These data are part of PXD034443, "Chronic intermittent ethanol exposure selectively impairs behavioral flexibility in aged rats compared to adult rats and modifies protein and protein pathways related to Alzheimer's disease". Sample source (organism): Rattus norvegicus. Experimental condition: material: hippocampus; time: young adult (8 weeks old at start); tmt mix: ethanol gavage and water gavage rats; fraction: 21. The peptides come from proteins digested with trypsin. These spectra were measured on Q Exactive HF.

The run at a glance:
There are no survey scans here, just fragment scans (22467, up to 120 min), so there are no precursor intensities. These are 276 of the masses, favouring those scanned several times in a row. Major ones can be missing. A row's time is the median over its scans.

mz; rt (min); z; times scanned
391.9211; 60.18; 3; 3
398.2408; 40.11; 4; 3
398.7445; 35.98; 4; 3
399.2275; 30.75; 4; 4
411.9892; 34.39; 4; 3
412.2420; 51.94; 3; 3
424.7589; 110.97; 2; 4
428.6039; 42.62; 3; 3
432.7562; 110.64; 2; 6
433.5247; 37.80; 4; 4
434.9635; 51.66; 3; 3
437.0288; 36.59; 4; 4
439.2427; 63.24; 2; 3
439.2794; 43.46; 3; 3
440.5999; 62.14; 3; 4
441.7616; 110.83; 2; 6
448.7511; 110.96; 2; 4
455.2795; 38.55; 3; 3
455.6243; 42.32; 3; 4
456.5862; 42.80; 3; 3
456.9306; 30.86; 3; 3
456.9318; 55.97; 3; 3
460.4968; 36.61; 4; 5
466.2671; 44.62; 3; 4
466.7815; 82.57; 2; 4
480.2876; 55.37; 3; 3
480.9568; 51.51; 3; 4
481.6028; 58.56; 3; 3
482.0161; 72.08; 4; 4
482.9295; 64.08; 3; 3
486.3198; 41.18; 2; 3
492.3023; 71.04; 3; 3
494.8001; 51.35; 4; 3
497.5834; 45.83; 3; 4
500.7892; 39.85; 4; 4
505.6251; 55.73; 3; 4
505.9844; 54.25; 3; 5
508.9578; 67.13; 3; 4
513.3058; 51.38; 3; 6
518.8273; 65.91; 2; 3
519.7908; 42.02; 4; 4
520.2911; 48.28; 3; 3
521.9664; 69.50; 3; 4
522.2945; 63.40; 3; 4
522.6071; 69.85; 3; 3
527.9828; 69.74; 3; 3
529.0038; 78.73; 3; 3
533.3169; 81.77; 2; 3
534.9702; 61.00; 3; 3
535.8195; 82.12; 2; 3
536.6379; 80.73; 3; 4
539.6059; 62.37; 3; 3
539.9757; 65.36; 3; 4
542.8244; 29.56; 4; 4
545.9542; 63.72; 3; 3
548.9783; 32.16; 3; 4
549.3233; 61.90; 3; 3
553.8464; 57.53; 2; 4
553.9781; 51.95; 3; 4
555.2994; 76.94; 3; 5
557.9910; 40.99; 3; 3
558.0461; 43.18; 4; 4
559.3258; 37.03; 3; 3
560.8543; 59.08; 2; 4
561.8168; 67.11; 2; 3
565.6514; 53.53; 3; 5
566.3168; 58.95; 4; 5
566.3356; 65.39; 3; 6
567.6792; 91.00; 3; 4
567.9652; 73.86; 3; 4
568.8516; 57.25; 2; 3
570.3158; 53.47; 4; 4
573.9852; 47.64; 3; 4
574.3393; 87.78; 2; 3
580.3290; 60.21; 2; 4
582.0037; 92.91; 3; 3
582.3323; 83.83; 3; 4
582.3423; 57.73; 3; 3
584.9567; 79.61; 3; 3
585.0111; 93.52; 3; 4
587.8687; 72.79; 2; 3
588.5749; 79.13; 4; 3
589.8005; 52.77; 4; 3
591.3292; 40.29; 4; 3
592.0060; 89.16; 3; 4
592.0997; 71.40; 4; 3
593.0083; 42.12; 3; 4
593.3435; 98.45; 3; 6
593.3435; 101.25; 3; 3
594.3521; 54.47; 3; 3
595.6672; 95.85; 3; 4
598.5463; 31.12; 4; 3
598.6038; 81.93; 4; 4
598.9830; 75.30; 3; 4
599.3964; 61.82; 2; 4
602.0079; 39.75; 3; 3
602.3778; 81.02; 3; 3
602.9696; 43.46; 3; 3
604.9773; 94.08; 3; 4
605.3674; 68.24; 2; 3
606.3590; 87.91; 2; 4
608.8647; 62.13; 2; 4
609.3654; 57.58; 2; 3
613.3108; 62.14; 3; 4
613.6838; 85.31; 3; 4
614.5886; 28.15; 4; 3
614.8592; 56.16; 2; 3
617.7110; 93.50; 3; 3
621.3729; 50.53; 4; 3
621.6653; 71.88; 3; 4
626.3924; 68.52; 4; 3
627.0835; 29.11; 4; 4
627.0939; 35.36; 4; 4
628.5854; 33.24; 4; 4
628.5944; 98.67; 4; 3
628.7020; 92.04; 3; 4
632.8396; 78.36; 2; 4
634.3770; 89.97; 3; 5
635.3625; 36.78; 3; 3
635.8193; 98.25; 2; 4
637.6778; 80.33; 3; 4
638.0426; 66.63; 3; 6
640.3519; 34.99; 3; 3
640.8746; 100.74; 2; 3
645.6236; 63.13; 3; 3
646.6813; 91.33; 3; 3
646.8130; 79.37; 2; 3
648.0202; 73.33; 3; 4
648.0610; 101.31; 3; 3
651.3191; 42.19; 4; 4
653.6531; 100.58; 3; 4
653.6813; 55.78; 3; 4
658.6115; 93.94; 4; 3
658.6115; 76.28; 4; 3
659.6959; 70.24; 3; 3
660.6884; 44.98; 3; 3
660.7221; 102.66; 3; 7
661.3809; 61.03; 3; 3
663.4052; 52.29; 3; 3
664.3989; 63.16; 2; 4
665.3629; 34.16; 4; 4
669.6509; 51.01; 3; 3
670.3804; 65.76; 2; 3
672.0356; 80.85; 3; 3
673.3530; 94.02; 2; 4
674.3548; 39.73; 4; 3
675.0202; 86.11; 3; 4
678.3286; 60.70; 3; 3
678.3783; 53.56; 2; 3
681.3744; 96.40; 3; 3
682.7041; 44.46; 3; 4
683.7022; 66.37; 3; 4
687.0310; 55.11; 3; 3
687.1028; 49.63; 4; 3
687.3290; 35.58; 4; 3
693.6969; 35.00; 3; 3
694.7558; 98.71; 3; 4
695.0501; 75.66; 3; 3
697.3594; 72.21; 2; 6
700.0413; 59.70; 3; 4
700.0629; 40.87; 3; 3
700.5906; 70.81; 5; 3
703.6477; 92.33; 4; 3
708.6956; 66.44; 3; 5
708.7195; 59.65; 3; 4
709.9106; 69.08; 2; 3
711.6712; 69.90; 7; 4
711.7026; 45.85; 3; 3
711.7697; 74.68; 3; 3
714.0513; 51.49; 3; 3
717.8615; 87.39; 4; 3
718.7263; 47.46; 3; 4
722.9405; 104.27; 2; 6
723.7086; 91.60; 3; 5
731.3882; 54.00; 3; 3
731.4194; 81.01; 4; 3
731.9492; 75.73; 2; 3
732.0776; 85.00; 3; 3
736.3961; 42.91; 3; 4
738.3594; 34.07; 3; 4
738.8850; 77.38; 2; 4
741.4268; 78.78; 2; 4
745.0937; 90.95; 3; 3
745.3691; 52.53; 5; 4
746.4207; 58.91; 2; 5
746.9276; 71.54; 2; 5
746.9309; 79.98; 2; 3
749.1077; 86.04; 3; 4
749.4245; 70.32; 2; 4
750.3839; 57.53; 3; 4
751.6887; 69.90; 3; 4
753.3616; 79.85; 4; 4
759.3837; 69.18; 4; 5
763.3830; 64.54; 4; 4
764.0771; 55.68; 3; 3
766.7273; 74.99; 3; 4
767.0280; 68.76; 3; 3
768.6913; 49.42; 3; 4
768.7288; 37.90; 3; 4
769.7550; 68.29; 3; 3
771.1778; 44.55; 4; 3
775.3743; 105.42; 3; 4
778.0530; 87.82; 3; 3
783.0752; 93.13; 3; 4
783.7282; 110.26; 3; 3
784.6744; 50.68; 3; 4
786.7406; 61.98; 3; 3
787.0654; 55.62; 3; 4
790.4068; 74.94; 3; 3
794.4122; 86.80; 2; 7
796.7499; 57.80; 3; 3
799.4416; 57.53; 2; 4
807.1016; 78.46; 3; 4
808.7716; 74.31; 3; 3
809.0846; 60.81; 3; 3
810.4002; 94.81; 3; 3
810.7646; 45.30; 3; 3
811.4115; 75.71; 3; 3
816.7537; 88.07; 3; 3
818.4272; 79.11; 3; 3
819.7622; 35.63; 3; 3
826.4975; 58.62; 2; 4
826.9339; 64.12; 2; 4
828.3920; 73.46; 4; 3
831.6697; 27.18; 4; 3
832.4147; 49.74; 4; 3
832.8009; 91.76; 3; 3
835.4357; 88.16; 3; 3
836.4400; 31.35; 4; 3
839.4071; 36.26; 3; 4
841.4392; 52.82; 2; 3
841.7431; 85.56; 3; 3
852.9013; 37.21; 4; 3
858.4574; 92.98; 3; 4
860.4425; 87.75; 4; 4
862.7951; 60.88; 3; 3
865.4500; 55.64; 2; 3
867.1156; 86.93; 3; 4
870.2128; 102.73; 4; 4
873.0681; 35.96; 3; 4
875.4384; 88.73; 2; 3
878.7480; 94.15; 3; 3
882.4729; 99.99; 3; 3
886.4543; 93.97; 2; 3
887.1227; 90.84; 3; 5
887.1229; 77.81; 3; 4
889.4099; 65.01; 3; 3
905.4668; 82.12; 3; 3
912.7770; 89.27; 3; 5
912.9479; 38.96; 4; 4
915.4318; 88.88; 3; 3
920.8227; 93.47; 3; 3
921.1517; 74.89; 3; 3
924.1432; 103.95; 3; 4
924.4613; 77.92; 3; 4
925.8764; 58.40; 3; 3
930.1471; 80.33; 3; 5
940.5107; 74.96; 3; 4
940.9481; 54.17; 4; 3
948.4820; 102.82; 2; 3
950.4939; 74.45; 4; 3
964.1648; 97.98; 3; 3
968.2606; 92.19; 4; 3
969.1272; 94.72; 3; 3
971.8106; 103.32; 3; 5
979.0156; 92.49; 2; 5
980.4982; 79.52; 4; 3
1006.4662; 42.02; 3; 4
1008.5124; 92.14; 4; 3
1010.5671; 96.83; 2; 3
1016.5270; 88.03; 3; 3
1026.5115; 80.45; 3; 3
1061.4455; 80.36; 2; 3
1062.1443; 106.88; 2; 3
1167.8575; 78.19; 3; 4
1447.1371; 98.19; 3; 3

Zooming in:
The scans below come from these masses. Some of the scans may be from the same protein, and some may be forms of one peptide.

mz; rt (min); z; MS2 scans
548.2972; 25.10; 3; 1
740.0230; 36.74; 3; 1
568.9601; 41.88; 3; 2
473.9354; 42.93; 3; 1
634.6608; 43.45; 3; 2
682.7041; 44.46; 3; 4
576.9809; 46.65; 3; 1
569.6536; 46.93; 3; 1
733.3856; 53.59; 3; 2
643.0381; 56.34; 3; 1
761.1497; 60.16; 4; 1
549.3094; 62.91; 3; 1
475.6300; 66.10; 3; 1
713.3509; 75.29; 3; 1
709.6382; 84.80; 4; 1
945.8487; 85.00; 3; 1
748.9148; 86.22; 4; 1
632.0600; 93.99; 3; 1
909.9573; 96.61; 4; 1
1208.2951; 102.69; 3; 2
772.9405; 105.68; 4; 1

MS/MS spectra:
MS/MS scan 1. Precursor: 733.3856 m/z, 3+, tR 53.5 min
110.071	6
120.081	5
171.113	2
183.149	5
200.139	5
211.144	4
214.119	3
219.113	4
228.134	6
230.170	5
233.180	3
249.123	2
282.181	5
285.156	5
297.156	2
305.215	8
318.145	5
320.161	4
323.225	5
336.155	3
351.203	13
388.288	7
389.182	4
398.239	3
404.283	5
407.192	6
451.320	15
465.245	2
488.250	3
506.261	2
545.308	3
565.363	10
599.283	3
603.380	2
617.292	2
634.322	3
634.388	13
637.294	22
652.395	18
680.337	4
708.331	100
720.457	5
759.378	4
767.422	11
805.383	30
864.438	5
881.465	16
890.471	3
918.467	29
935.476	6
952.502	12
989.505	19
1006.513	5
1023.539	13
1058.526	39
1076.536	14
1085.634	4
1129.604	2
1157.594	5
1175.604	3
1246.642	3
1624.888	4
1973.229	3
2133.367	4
Hits: {"[TMTpro]-C[Carbamidomethyl]GDAPLASVAANDSNK[TMTpro]": "99%"}
Fragment ions: internal VA = 171.113, internal PL-CO = 183.149, internal PL = 211.144, internal APL = 282.181, cleaved tag = 305.215, y1 = 451.320, b1 = 465.245, y2 = 565.363, y3-H2O = 634.388, b3 = 637.294, y3 = 652.395, a4 = 680.337, b4 = 708.331, y4 = 767.422, b5 = 805.383, y5-NH3 = 864.438, y5 = 881.465, a6 = 890.471, b6 = 918.467, y6-NH3 = 935.476, y6 = 952.502, b7 = 989.505, y7-NH3 = 1006.513, y7 = 1023.539, b8-H2O = 1058.526, b8 = 1076.536, b9-H2O = 1157.594, b9 = 1175.604, b10 = 1246.642

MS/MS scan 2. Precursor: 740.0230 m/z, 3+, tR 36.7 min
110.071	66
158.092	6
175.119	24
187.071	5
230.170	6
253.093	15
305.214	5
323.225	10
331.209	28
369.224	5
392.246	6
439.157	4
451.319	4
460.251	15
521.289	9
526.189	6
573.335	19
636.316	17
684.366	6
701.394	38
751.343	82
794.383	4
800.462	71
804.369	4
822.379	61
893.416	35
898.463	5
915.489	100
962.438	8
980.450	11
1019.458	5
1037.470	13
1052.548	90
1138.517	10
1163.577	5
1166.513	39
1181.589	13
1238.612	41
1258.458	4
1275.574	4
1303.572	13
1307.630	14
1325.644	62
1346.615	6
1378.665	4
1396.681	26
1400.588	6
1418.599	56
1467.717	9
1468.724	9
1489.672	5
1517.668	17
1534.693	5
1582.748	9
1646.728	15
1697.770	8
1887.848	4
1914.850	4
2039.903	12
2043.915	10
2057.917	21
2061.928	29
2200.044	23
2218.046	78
Hits: {"[TMTpro]-SEDDAASGEHDVQIEGVR": "99%"}
Fragment ions: Imm-H = 110.071, y1-NH3 = 158.092, y1 = 175.119, internal DA = 187.071, internal HD = 253.093, cleaved tag = 305.214, y3 = 331.209, b1 = 392.246, internal GEHD = 439.157, y4 = 460.251, b2 = 521.289, y5 = 573.335, b3 = 636.316, y6-NH3 = 684.366, y6 = 701.394, b4 = 751.343, a5 = 794.383, y7 = 800.462, b5-H2O = 804.369, b5 = 822.379, b6 = 893.416, y8-NH3 = 898.463, y8 = 915.489, b7-H2O = 962.438, b7 = 980.450, b8-H2O = 1019.458, b8 = 1037.470, y9 = 1052.548, a9 = 1138.517, y10-H2O = 1163.577, b9 = 1166.513, y10 = 1181.589, y11 = 1238.612, a10 = 1275.574, b10 = 1303.572, y12-H2O = 1307.630, y12 = 1325.644, y13-H2O = 1378.665, y13 = 1396.681, b11-H2O = 1400.588, b11 = 1418.599, y14 = 1467.717, y14 M+1 = 1468.724, a12 = 1489.672, b12 = 1517.668, y15 = 1582.748, y16 = 1697.770, b15 = 1887.848, parent = 2218.046

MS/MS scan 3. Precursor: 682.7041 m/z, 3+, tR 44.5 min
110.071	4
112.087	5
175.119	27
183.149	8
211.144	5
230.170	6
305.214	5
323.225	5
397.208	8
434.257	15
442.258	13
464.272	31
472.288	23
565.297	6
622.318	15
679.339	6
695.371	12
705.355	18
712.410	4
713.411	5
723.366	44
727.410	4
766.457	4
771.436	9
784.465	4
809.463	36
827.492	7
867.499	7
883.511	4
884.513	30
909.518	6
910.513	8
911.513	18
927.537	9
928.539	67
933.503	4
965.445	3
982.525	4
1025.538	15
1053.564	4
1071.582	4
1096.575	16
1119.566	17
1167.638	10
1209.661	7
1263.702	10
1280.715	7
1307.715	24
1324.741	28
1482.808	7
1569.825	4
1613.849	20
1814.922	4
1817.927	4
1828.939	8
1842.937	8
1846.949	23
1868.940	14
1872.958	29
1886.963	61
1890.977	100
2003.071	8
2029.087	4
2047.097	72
Hits: {"[TMTpro]-EMGTPLADTPTRPVTR": "99%"}
Fragment ions: Imm-R-NH3 = 112.087, y1 = 175.119, cleaved tag = 305.214, internal PLAD = 397.208, b1 = 434.257, y8++ = 464.272, y4 = 472.288, b2 = 565.297, b3 = 622.318, a4 = 695.371, b4-H2O = 705.355, y6-NH3 = 712.410, b4 = 723.366, y7-NH3 = 809.463, y8-H2O = 909.518, y8-NH3 = 910.513, y8 = 927.537, b6 = 933.503, y9-NH3 = 1025.538, y10-NH3 = 1096.575, b8 = 1119.566, y11-NH3 = 1209.661

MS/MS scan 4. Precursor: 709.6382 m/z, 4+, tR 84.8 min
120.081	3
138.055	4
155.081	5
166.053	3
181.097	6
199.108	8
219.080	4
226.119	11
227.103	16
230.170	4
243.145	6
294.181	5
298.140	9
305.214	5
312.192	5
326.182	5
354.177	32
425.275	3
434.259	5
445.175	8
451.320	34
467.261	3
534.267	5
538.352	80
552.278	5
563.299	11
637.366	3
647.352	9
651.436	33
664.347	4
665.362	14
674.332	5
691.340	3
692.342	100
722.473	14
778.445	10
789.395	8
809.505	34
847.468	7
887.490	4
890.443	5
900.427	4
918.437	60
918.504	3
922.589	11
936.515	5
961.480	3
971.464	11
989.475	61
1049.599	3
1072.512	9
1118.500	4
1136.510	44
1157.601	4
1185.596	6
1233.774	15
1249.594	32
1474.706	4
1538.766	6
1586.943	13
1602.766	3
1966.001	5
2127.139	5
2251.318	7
Hits: {"[TMTpro]-EEEPEAM[Oxidation]LPGAQPTLISAISK[TMTpro]": "99%"}
Fragment ions: internal PG = 155.081, internal PT-H2O = 181.097, internal PT = 199.108, internal AM[Oxidation] = 219.080, internal QP = 226.119, internal EP = 227.103, internal PTL-H2O = 294.181, internal PEA = 298.140, cleaved tag = 305.214, internal PTL = 312.192, internal PGAQ = 354.177, internal PTLI = 425.275, b1 = 434.259, internal PEAM[Oxidation] = 445.175, y1 = 451.320, y2 = 538.352, internal PGAQPT = 552.278, b2 = 563.299, y3 = 651.436, a3 = 664.347, b3-H2O = 674.332, b3 = 692.342, y4 = 722.473, b4 = 789.395, y5 = 809.505, a5 = 890.443, b5-H2O = 900.427, b5 = 918.437, y6 = 922.589, a6 = 961.480, b6-H2O = 971.464, b6 = 989.475, b7-CH4SO = 1072.512, b7-H2O = 1118.500, b7 = 1136.510, b8-CH4SO = 1185.596, y9 = 1233.774, b8 = 1249.594, b11 = 1474.706, b12-CH4SO = 1538.766, y13 = 1586.943, b12 = 1602.766

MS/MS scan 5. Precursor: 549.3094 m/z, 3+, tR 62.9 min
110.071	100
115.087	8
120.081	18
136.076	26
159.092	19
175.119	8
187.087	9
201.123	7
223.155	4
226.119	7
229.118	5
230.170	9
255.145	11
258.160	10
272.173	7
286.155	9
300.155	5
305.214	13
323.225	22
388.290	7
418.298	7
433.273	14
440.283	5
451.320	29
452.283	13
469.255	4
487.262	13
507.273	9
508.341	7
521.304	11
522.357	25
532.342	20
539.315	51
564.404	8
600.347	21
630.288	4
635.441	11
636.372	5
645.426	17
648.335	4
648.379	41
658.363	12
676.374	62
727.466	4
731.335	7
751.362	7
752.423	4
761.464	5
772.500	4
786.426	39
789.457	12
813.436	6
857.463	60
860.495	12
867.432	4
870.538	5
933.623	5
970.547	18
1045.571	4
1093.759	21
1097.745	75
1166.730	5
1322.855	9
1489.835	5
Hits: {"[TMTpro]-FSHLAWINTPR": "99%"}
Fragment ions: Imm-H = 110.071, Imm-F = 120.081, Imm-W = 159.092, y1 = 175.119, y2-NH3 = 255.145, y2 = 272.173, cleaved tag = 305.214, b1 = 452.283, y4-H2O = 469.255, y4 = 487.262, b2-H2O = 521.304, b2 = 539.315, y5 = 600.347, a3 = 648.379, b3-H2O = 658.363, b3 = 676.374, a4 = 761.464, y6 = 786.426, b4 = 789.457, y7 = 857.463, b5 = 860.495, y8 = 970.547

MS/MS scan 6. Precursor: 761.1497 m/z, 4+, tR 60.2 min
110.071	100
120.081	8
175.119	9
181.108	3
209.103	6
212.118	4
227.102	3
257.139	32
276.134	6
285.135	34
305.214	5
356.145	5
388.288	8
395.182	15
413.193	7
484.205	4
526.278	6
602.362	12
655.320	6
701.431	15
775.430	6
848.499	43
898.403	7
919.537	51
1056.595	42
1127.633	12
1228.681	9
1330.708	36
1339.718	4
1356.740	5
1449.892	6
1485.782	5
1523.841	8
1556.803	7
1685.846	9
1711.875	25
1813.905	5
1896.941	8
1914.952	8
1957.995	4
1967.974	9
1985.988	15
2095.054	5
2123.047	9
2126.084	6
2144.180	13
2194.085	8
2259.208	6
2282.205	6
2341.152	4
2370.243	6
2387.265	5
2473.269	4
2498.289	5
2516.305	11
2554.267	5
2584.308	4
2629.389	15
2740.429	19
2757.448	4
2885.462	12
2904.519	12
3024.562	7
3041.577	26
Hits: {"HFQLEQDK[TMTpro]PEEQTAHAFVNVLTR": "99%"}
Fragment ions: Imm-H = 110.071, Imm-F = 120.081, y1 = 175.119, internal AH-CO = 181.108, internal AH = 209.103, internal PE = 227.102, a2 = 257.139, internal FQ = 276.134, b2 = 285.135, cleaved tag = 305.214, internal PEE = 356.145, b3-H2O = 395.182, b3 = 413.193, internal PEEQ = 484.205, b4 = 526.278, y5 = 602.362, b5 = 655.320, y6 = 701.431, y7 = 848.499, b7 = 898.403, y8 = 919.537, y9 = 1056.595, y10 = 1127.633, y11 = 1228.681, b8 = 1330.708, y12-NH3 = 1339.718, y12 = 1356.740, y13 = 1485.782, b10 = 1556.803, b11 = 1685.846, y15 = 1711.875, b12 = 1813.905, b13-H2O = 1896.941, b13 = 1914.952, a14 = 1957.995, b14-H2O = 1967.974, b14 = 1985.988, a15 = 2095.054, b15 = 2123.047, y16 = 2144.180, b16 = 2194.085, y17 = 2259.208, b17 = 2341.152, y18-NH3 = 2370.243, y18 = 2387.265, y19-H2O = 2498.289, y19 = 2516.305, b19 = 2554.267, y20 = 2629.389, y21-NH3 = 2740.429, y21 = 2757.448, y22 = 2904.519, parent = 3041.577

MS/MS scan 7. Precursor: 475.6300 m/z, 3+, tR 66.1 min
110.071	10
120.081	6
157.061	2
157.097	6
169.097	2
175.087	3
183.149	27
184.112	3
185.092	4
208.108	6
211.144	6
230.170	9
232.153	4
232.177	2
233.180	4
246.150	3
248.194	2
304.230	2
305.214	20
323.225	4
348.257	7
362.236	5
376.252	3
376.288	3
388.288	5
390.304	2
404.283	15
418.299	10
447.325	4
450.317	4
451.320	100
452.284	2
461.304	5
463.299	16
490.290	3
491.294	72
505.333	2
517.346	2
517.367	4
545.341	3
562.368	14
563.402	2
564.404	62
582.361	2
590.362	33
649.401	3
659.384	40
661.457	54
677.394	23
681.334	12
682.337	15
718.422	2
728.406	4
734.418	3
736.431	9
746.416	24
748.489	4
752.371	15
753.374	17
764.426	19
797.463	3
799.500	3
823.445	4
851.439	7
Hits: {"[TMTpro]-WVSSPLK[TMTpro]": "99%"}
Fragment ions: internal SP-CO = 157.097, internal PL-CO = 183.149, internal SP = 185.092, internal PL = 211.144, cleaved tag = 305.214, y1 = 451.320, a1 = 463.299, b1 = 491.294, a2 = 562.368, y2 = 564.404, b2 = 590.362, a3 = 649.401, b3-H2O = 659.384, y3 = 661.457, b3 = 677.394, a4 = 736.431, b4-H2O = 746.416, y4 = 748.489, b4 = 764.426

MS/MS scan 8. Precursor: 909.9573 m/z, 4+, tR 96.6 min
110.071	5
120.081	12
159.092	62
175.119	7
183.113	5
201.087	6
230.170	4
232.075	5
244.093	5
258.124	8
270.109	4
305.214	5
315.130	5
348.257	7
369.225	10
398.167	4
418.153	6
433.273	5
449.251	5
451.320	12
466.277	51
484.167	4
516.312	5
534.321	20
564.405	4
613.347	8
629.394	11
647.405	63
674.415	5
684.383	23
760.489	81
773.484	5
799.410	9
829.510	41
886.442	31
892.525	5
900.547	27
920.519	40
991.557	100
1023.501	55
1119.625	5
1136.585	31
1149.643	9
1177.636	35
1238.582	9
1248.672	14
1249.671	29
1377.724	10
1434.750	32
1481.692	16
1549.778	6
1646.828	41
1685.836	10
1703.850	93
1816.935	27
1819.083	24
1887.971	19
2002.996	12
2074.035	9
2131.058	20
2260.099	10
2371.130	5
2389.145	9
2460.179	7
Hits: {"[TMTpro]-GATLIC[Carbamidomethyl]AWAEEGADALGPDGQLLHSDAFPPPR": "99%"}
Fragment ions: Imm-H = 110.071, Imm-F = 120.081, Imm-W = 159.092, y1 = 175.119, internal AE = 201.087, internal C[Carbamidomethyl]A = 232.075, internal GAD = 244.093, internal AW = 258.124, internal GPD = 270.109, cleaved tag = 305.214, internal GADA = 315.130, y3 = 369.225, internal PDGQ = 398.167, internal C[Carbamidomethyl]AW = 418.153, b2 = 433.273, y4-NH3 = 449.251, y4 = 466.277, b3-H2O = 516.312, b3 = 534.321, y5 = 613.347, b4-H2O = 629.394, b4 = 647.405, y6 = 684.383, b5 = 760.489, y7 = 799.410, y8 = 886.442, a6 = 892.525, b6 = 920.519, b7 = 991.557, y9 = 1023.501, y10 = 1136.585, a8 = 1149.643, b8 = 1177.636, b9 = 1248.672, y11 = 1249.671, b10 = 1377.724, y13 = 1434.750, y14 = 1549.778, y15 = 1646.828, y16-H2O = 1685.836, y16 = 1703.850, y17 = 1816.935, y18 = 1887.971, y19 = 2002.996, y20 = 2074.035, y21 = 2131.058, b20 = 2260.099, b21-NH3 = 2371.130, y23 = 2389.145, y24 = 2460.179

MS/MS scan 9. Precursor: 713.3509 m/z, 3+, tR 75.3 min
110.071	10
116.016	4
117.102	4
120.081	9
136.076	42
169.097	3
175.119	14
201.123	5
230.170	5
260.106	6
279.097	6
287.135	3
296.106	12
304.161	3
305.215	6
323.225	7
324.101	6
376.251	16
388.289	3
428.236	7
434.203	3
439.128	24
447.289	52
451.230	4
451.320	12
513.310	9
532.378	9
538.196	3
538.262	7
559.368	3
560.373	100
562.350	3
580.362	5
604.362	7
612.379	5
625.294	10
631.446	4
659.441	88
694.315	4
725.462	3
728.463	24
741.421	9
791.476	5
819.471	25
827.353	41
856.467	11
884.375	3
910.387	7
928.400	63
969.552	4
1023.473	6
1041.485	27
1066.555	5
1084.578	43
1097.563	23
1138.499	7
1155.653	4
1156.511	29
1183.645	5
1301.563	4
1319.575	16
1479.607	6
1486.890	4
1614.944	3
Hits: {"[TMTpro]-AAIVC[Carbamidomethyl]YDLTDSSSFER": "99%"}
Fragment ions: Imm-F = 120.081, Imm-Y = 136.076, y1 = 175.119, internal VC[Carbamidomethyl] = 260.106, internal YD = 279.097, y2-NH3 = 287.135, internal C[Carbamidomethyl]Y-CO = 296.106, y2 = 304.161, cleaved tag = 305.215, internal C[Carbamidomethyl]Y = 324.101, b1 = 376.251, y3-NH3 = 434.203, internal C[Carbamidomethyl]YD = 439.128, b2 = 447.289, y3 = 451.230, a3 = 532.378, internal VC[Carbamidomethyl]YD = 538.196, y4 = 538.262, b3 = 560.373, y5 = 625.294, a4 = 631.446, b4 = 659.441, y6-H2O = 694.315, a5 = 791.476, b5 = 819.471, y7 = 827.353, y8-H2O = 910.387, y8 = 928.400, y9-H2O = 1023.473, y9 = 1041.485, b7 = 1097.563, y10-H2O = 1138.499, y10 = 1156.511, y11-H2O = 1301.563, y11 = 1319.575, y12 = 1479.607

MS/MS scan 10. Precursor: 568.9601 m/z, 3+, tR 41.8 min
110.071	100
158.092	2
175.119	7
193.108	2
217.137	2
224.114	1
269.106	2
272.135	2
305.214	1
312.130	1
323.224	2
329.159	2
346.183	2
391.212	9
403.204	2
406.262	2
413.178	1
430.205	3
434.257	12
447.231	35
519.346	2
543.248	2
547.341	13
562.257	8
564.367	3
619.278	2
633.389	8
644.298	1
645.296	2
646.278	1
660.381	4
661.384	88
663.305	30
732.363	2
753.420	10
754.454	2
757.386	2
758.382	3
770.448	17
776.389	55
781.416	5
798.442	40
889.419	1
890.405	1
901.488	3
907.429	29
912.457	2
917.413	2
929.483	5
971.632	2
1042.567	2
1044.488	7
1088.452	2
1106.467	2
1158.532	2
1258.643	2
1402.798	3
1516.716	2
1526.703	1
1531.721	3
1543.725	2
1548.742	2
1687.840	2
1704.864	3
Hits: {"[TMTpro]-ELNHMLTDTGNR": "99%"}
Fragment ions: Imm-H = 110.071, y1-NH3 = 158.092, y1 = 175.119, internal HM = 269.106, y2-NH3 = 272.135, cleaved tag = 305.214, y3-NH3 = 329.159, y3 = 346.183, b4-NH3++ = 391.212, a1 = 406.262, y4-NH3 = 430.205, b1 = 434.257, y4 = 447.231, a2 = 519.346, b2 = 547.341, y5 = 562.257, a3 = 633.389, y6-H2O = 645.296, y6-NH3 = 646.278, b3 = 661.384, y6 = 663.305, y7-H2O = 758.382, a4 = 770.448, y7 = 776.389, b4-NH3 = 781.416, b4 = 798.442, y8-H2O = 889.419, y8-NH3 = 890.405, a5 = 901.488, y8 = 907.429, b5-NH3 = 912.457, b5 = 929.483, b6 = 1042.567, y9 = 1044.488, y10 = 1158.532, b8 = 1258.643, parent = 1704.864

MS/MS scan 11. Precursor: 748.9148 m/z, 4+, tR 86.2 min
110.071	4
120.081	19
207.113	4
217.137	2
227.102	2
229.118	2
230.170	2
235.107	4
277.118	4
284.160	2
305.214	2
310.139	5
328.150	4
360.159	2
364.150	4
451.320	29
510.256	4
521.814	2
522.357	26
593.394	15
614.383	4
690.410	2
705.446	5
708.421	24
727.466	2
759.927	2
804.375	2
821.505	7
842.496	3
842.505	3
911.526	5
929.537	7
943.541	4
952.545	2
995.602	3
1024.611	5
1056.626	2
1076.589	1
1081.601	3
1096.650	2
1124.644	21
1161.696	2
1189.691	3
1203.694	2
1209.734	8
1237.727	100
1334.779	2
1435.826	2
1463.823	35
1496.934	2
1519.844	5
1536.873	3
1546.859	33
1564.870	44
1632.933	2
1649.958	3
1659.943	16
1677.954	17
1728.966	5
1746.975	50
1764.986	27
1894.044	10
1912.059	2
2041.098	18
Hits: {"[TMTpro]-K[TMTpro]EEEIPETISFEMLDAAK[TMTpro]": "99%"}
Fragment ions: Imm-F = 120.081, internal SF-CO = 207.113, internal PE = 227.102, internal LD = 229.118, internal SF = 235.107, internal FE = 277.118, cleaved tag = 305.214, internal PET-H2O = 310.139, internal PET = 328.150, internal MLD = 360.159, internal SFE = 364.150, y1 = 451.320, y2 = 522.357, y3 = 593.394, y4-H2O = 690.410, y4 = 708.421, y5 = 821.505, y6 = 952.545, b3 = 995.602, a4 = 1096.650, b4 = 1124.644, a5 = 1209.734, b5 = 1237.727, b6 = 1334.779, a7 = 1435.826, b7 = 1463.823, a8 = 1536.873, b8-H2O = 1546.859, b8 = 1564.870, a9 = 1649.958, b9-H2O = 1659.943, b9 = 1677.954, b10-H2O = 1746.975, b10 = 1764.986, b11-H2O = 1894.044, b11 = 1912.059, b12 = 2041.098
Further peaks fit a co-eluting peptide: [TMTpro]-STLVHSLFLTDLYK[TMTpro] [z=3] - y2 = 614.383, b4 = 705.446, y3 = 727.466, y4 = 842.496, b5 = 842.505, b6 = 929.537, y5 = 943.541, y6 = 1056.626, b8 = 1189.691, y7 = 1203.694

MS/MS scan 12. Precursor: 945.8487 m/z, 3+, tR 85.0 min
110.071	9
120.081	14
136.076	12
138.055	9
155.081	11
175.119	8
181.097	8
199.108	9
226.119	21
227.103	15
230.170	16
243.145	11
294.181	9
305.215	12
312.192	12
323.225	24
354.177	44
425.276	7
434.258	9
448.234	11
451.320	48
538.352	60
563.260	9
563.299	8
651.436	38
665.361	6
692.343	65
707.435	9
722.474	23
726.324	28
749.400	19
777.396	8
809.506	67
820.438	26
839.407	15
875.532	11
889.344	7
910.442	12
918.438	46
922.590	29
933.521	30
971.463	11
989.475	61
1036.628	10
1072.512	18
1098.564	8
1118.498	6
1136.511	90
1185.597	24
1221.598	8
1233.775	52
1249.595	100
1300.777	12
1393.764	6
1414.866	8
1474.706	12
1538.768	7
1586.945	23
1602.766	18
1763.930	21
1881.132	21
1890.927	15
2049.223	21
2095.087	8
The same neutral mass as scan 4, in a different charge state and at about the same time. The peaks in common include scan 4's y1, y2, y3, y4, y5, y6, y9 and y13.
Hits: {"[TMTpro]-EEEPEAM[Oxidation]LPGAQPTLISAISK[TMTpro]": "99%"}
Fragment ions: internal PG = 155.081, internal PT-H2O = 181.097, internal PT = 199.108, internal QP = 226.119, internal EP = 227.103, internal PTL-H2O = 294.181, cleaved tag = 305.215, internal PTL = 312.192, internal PGAQ = 354.177, internal PTLI = 425.276, b1 = 434.258, y1 = 451.320, y2 = 538.352, b2 = 563.299, y3 = 651.436, b3 = 692.343, y4 = 722.474, y5 = 809.506, b5 = 918.438, y6 = 922.590, b6-H2O = 971.463, b6 = 989.475, b7-CH4SO = 1072.512, b7-H2O = 1118.498, b7 = 1136.511, b8-CH4SO = 1185.597, a8 = 1221.598, y9 = 1233.775, b8 = 1249.595, y11-H2O = 1414.866, b11 = 1474.706, b12-CH4SO = 1538.768, y13 = 1586.945, b12 = 1602.766

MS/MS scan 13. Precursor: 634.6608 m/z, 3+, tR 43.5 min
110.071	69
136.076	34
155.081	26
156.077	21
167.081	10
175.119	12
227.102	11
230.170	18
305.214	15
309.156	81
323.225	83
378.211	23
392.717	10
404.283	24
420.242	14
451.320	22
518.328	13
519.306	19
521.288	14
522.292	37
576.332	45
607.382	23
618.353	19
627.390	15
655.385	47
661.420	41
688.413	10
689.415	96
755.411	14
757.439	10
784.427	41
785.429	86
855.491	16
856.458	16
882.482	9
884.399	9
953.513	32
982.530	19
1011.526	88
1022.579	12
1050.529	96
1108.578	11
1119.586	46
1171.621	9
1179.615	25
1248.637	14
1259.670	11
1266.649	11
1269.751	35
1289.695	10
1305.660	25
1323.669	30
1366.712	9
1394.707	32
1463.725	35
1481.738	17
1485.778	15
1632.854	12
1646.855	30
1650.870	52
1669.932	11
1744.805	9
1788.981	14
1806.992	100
Hits: unassigned

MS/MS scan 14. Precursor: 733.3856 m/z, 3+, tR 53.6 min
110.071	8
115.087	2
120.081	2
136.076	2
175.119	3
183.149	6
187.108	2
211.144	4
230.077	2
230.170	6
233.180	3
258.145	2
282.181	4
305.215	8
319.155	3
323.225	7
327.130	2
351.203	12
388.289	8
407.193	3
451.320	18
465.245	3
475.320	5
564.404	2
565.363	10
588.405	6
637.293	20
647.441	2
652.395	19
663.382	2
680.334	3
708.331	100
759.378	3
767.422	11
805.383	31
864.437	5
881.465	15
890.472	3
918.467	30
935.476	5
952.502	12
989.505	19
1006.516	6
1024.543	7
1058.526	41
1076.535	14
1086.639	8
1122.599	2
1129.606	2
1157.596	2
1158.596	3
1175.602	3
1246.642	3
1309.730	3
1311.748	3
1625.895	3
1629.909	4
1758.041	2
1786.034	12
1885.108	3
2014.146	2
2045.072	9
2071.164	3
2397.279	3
Same precursor as scan 1 and at about the same time. Shared peaks include that scan's b9, b10, y1, y2, y3, y4, y5 and y6.
Hits: {"[TMTpro]-C[Carbamidomethyl]GDAPLASVAANDSNK[TMTpro]": "99%"}
Fragment ions: internal PL-CO = 183.149, internal SV = 187.108, internal PL = 211.144, internal ND = 230.077, internal ASV = 258.145, internal APL = 282.181, cleaved tag = 305.215, y1 = 451.320, b1 = 465.245, y2 = 565.363, b3 = 637.293, y3 = 652.395, a4 = 680.334, b4 = 708.331, y4 = 767.422, b5 = 805.383, y5-NH3 = 864.437, y5 = 881.465, a6 = 890.472, b6 = 918.467, y6-NH3 = 935.476, y6 = 952.502, b7 = 989.505, y7-NH3 = 1006.516, b8-H2O = 1058.526, b8 = 1076.535, y8 = 1122.599, b9-H2O = 1157.596, b9 = 1175.602, b10 = 1246.642

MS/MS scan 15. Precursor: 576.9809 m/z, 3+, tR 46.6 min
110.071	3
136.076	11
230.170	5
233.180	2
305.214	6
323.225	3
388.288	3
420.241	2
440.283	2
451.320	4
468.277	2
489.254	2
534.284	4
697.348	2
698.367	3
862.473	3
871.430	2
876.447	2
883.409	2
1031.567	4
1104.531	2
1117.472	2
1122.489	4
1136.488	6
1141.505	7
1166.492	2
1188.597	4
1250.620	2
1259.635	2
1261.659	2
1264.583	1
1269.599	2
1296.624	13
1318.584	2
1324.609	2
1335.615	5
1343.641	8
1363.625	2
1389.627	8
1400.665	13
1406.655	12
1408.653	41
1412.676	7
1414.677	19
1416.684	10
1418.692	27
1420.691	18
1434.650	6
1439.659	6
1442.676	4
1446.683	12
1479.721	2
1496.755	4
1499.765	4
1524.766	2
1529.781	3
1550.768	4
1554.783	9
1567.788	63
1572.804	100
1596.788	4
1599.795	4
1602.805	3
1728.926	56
Hits: unidentified

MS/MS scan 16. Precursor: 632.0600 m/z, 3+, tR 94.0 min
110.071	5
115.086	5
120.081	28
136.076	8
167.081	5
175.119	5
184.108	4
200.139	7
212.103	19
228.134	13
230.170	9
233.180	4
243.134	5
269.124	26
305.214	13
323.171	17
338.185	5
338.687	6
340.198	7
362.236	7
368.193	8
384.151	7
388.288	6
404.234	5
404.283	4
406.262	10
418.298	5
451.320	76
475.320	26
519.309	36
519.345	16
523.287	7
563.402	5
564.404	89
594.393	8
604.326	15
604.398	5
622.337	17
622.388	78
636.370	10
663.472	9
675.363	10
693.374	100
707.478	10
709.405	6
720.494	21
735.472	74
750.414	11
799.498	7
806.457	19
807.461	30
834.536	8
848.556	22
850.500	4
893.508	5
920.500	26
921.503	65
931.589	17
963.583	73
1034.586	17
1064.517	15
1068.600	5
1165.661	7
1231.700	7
Hits: {"[TMTpro]-GLFIIDPNGVIK[TMTpro]": "99%"}
Fragment ions: Imm-F = 120.081, internal PN-CO = 184.108, internal PN = 212.103, internal PNG = 269.124, cleaved tag = 305.214, b1 = 362.236, internal PNGV = 368.193, internal DPNG = 384.151, y1 = 451.320, b2 = 475.320, y2 = 564.404, a3 = 594.393, b3 = 622.388, y3 = 663.472, a4 = 707.478, y4 = 720.494, b4 = 735.472, y5 = 834.536, b5 = 848.556, y6 = 931.589, b6 = 963.583, b9 = 1231.700

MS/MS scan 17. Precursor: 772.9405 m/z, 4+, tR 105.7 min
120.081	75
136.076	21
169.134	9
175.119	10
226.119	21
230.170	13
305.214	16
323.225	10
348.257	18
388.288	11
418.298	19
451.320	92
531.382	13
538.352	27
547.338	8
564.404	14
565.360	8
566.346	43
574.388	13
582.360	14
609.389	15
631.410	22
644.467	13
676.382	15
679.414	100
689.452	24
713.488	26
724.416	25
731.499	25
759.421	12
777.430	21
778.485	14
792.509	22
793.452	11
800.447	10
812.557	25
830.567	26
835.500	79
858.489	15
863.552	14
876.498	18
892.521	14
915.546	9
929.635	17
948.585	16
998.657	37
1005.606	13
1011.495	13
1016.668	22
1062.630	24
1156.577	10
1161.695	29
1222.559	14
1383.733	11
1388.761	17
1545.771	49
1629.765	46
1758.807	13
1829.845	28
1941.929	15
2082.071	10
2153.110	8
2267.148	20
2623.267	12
Hits: {"[TMTpro]-GLVGFGIGGVPQSVTLYAEFLPMK[TMTpro]": "99%"}
Fragment ions: Imm-F = 120.081, Imm-Y = 136.076, cleaved tag = 305.214, y1 = 451.320, b3 = 574.388, y2 = 582.360, b4 = 631.410, y3 = 679.414, b5 = 778.485, b6 = 835.500, b7 = 948.585, b8 = 1005.606, b9 = 1062.630, b10 = 1161.695

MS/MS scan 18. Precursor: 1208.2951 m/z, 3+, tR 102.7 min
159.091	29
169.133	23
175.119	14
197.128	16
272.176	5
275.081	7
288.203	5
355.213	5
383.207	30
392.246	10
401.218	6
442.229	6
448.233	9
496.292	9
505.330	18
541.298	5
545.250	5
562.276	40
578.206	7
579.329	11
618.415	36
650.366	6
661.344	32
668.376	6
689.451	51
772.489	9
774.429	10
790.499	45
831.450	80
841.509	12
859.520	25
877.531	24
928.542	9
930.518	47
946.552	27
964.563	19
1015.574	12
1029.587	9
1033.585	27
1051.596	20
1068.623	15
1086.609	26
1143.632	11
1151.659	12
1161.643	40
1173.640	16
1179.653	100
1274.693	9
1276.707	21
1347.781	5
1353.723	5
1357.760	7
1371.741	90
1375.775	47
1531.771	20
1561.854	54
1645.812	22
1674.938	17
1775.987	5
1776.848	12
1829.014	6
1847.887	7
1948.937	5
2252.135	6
Hits: {"[TMTpro]-SILATSSSQPVWLTAMNC[Carbamidomethyl]PTSGVVGLVNC[Carbamidomethyl]LR": "99%"}
Fragment ions: Imm-W = 159.091, internal PV-CO = 169.133, y1 = 175.119, internal PV = 197.128, internal NC[Carbamidomethyl] = 275.081, y2 = 288.203, internal PVW = 383.207, b1 = 392.246, internal WLT = 401.218, internal PTSGV = 442.229, y3 = 448.233, internal PVWL = 496.292, b2 = 505.330, internal PTSGVV = 541.298, y4-NH3 = 545.250, y4 = 562.276, b3 = 618.415, y5 = 661.344, internal PVWLTA = 668.376, b4 = 689.451, b5-H2O = 772.489, y6 = 774.429, b5 = 790.499, y7 = 831.450, b6-H2O = 859.520, b6 = 877.531, y8 = 930.518, b7-H2O = 946.552, b7 = 964.563, y9 = 1029.587, b8-H2O = 1033.585, b8 = 1051.596, y10 = 1086.609, a9 = 1151.659, b9-H2O = 1161.643, y11 = 1173.640, b9 = 1179.653, y12 = 1274.693, b10 = 1276.707, a11 = 1347.781, y13-H2O = 1353.723, b11-H2O = 1357.760, y13 = 1371.741, b11 = 1375.775, y14 = 1531.771, b12 = 1561.854, y15 = 1645.812, b13 = 1674.938, b14 = 1775.987, y16 = 1776.848, b15-H2O = 1829.014, y17 = 1847.887, y18 = 1948.937, b18 = 2252.135

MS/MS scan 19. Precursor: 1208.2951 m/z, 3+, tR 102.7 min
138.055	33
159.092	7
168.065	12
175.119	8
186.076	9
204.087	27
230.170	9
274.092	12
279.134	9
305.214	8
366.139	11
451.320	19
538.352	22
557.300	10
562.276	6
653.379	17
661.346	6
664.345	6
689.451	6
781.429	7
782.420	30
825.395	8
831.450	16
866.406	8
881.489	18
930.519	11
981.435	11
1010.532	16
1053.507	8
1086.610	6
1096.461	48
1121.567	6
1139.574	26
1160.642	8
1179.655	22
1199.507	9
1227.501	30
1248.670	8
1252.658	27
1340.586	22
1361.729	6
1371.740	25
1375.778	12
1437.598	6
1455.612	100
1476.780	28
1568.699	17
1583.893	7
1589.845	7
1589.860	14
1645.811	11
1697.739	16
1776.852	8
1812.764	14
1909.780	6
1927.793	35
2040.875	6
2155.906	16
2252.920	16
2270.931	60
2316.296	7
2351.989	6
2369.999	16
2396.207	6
The same precursor as scan 18 and at about the same time. Recurring here: scan 18's y4, y5, y7, y8, y10, y13, y15 and y16.
Hits: {"[TMTpro]-SILATSSSQPVWLTAMNC[Carbamidomethyl]PTSGVVGLVNC[Carbamidomethyl]LR": "90%"}
Fragment ions: Imm-W = 159.092, y1 = 175.119, cleaved tag = 305.214, y4 = 562.276, y5 = 661.346, b4 = 689.451, y7 = 831.450, y8 = 930.519, y10 = 1086.610, b9 = 1179.655, y13 = 1371.740, b11 = 1375.778, y15 = 1645.811, y16 = 1776.852

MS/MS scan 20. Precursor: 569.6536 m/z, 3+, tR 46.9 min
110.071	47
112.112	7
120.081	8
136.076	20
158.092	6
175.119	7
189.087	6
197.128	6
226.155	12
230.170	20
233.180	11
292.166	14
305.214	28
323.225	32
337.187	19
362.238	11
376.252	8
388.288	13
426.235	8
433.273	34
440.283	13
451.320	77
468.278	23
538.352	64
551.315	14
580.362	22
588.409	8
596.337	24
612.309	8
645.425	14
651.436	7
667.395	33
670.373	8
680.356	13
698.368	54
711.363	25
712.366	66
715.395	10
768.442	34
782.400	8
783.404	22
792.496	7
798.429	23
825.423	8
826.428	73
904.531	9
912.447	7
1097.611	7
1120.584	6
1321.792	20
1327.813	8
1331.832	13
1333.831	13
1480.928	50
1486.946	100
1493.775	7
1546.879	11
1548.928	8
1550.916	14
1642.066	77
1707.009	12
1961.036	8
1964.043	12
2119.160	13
Hits: {"[TMTpro]-YTEQITSEK[TMTpro]": "99%"}
Fragment ions: Imm-Y = 136.076, cleaved tag = 305.214, a1 = 440.283, y1 = 451.320, b1 = 468.278, b2-H2O = 551.315, y2 = 580.362, y3 = 667.395, a3 = 670.373, b3-H2O = 680.356, b3 = 698.368, y4 = 768.442, a4 = 798.429, b4 = 826.428

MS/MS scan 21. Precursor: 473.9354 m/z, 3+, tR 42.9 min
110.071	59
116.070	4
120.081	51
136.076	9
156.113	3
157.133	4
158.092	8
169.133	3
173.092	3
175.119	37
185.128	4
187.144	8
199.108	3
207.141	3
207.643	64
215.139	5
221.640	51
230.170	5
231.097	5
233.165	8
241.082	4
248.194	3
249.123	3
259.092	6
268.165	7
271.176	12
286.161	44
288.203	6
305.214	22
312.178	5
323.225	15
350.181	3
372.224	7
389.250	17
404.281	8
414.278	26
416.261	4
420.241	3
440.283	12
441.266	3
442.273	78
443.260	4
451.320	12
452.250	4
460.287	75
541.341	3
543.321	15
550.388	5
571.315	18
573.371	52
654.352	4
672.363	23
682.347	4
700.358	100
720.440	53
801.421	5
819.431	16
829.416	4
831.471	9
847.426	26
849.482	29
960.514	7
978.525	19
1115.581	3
Hits: {"[TMTpro]-HEEFIATIR": "99%"}
Fragment ions: Imm-H = 110.071, Imm-F = 120.081, internal IA-CO = 157.133, y1-NH3 = 158.092, internal AT = 173.092, y1 = 175.119, internal IA = 185.128, internal TI-CO = 187.144, internal TI = 215.139, b1++ = 221.640, internal EE-CO = 231.097, internal EE-H2O = 241.082, internal EE = 259.092, y2-NH3 = 271.176, b2++ = 286.161, y2 = 288.203, cleaved tag = 305.214, y3-NH3 = 372.224, y3 = 389.250, a1 = 414.278, b1 = 442.273, y4-NH3 = 443.260, y4 = 460.287, a2 = 543.321, b2 = 571.315, y5 = 573.371, a3 = 672.363, b3-H2O = 682.347, b3 = 700.358, y6 = 720.440, a4 = 819.431, b4-H2O = 829.416, y7-H2O = 831.471, b4 = 847.426, y7 = 849.482, b5 = 960.514, y8 = 978.525

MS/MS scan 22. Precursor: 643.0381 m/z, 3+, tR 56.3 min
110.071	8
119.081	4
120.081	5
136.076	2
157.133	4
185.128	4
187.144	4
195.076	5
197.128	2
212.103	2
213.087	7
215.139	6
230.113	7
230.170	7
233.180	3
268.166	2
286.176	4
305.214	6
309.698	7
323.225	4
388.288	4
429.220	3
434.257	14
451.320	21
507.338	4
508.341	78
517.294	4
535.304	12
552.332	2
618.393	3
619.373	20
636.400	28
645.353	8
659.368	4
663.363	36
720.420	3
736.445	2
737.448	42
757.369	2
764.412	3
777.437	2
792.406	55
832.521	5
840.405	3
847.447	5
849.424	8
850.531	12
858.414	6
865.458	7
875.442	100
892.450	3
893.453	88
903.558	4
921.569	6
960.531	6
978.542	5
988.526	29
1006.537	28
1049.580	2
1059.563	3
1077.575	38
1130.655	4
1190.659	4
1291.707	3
Hits: {"[TMTpro]-ETQETLALTQGK[TMTpro]": "99%"}
Fragment ions: internal LA-CO = 157.133, internal LA = 185.128, internal TL-CO = 187.144, internal TL-H2O = 197.128, internal TQ-H2O = 212.103, internal TL = 215.139, internal TQ = 230.113, internal TLA-H2O = 268.166, internal TLA = 286.176, cleaved tag = 305.214, b1 = 434.257, y1 = 451.320, y2 = 508.341, b2-H2O = 517.294, b2 = 535.304, y3-H2O = 618.393, y3-NH3 = 619.373, y3 = 636.400, b3-H2O = 645.353, b3 = 663.363, y4-NH3 = 720.420, y4 = 737.448, a4 = 764.412, b4 = 792.406, y5-H2O = 832.521, y5 = 850.531, a5 = 865.458, b5-H2O = 875.442, b5 = 893.453, y6-H2O = 903.558, y6 = 921.569, a6 = 978.542, b6-H2O = 988.526, b6 = 1006.537, a7 = 1049.580, b7-H2O = 1059.563, b7 = 1077.575, b8 = 1190.659, b9 = 1291.707

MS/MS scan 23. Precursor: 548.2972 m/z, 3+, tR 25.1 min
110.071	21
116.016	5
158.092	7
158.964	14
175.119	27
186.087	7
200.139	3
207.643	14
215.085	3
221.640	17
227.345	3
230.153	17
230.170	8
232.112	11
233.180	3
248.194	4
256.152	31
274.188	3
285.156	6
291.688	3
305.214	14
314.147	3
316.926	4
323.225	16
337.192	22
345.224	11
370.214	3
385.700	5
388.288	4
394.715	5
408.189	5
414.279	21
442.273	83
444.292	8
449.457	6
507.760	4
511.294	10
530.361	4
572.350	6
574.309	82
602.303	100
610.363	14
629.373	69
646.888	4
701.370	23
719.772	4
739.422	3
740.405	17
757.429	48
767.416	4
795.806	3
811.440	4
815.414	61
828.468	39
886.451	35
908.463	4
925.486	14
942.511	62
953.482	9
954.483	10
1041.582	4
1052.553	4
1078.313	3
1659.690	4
Hits: {"[TMTpro]-HC[Carbamidomethyl]VNAQGQVAVR": "99%"}
Fragment ions: Imm-H = 110.071, y1-NH3 = 158.092, y1 = 175.119, internal NA = 186.087, b1++ = 221.640, y2 = 274.188, internal VNA = 285.156, cleaved tag = 305.214, internal NAQ = 314.147, y3 = 345.224, a1 = 414.279, b1 = 442.273, y4 = 444.292, b6++ = 507.760, y5 = 572.350, a2 = 574.309, b2 = 602.303, y6 = 629.373, b3 = 701.370, y7-NH3 = 740.405, y7 = 757.429, y8-NH3 = 811.440, b4 = 815.414, y8 = 828.468, b5 = 886.451, y9-NH3 = 925.486, y9 = 942.511, y10 = 1041.582

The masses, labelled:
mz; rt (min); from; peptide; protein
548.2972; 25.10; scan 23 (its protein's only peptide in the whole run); [TMTpro]-HC[Carbamidomethyl]VNAQGQVAVR; Utp25 (rests on one peptide)
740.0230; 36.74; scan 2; [TMTpro]-SEDDAASGEHDVQIEGVR; Svop
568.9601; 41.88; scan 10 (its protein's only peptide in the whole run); [TMTpro]-ELNHMLTDTGNR; S100a16 (rests on one peptide)
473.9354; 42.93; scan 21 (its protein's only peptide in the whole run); [TMTpro]-HEEFIATIR; Zc2hc1a (rests on one peptide)
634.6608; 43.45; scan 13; no label; -
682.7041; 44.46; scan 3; [TMTpro]-EMGTPLADTPTRPVTR; Dpysl5
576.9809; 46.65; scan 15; no label; -
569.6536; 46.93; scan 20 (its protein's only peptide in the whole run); [TMTpro]-YTEQITSEK[TMTpro]; Ndufa5 (rests on one peptide)
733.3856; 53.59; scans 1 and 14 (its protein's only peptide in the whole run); [TMTpro]-C[Carbamidomethyl]GDAPLASVAANDSNK[TMTpro]; Tspyl4 (rests on one peptide)
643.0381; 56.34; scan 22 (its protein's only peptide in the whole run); [TMTpro]-ETQETLALTQGK[TMTpro]; Ppfia1 (rests on one peptide)
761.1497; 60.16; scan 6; HFQLEQDK[TMTpro]PEEQTAHAFVNVLTR; Fasn
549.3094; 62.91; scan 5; [TMTpro]-FSHLAWINTPR; Prdx3
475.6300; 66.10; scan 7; [TMTpro]-WVSSPLK[TMTpro]; Fasn
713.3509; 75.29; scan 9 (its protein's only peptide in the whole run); [TMTpro]-AAIVC[Carbamidomethyl]YDLTDSSSFER; Rab24 (rests on one peptide)
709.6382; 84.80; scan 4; [TMTpro]-EEEPEAM[Oxidation]LPGAQPTLISAISK[TMTpro]; Fasn
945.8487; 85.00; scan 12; [TMTpro]-EEEPEAM[Oxidation]LPGAQPTLISAISK[TMTpro]; Fasn
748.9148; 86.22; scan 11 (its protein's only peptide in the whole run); [TMTpro]-K[TMTpro]EEEIPETISFEMLDAAK[TMTpro]; Fam162a (rests on one peptide)
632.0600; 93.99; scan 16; [TMTpro]-GLFIIDPNGVIK[TMTpro]; Prdx3
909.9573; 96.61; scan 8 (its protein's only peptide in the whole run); [TMTpro]-GATLIC[Carbamidomethyl]AWAEEGADALGPDGQLLHSDAFPPPR; Khk (rests on one peptide)
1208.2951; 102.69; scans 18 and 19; [TMTpro]-SILATSSSQPVWLTAMNC[Carbamidomethyl]PTSGVVGLVNC[Carbamidomethyl]LR; Fasn
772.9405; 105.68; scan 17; [TMTpro]-GLVGFGIGGVPQSVTLYAEFLPMK[TMTpro]; Svop

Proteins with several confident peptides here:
- Scans 2 and 17: 2 peptides of Synaptic vesicle 2-related protein (Svop, Q9Z2I7). These scans cover residues 25-42 and 181-204 of its 548 residues.
- Scans 4, 6, 7, 12, 18 and 19: 4 peptides of Fatty acid synthase (Fasn, P12785). These scans cover residues 1424-1454, 1509-1531, 1539-1545 and 1852-1872 of its 2505 residues.
- Scans 5 and 16: 2 peptides of Thioredoxin-dependent peroxide reductase, mitochondrial (Prdx3, Q9Z0V6). These scans cover residues 139-149 and 186-197 of its 257 residues.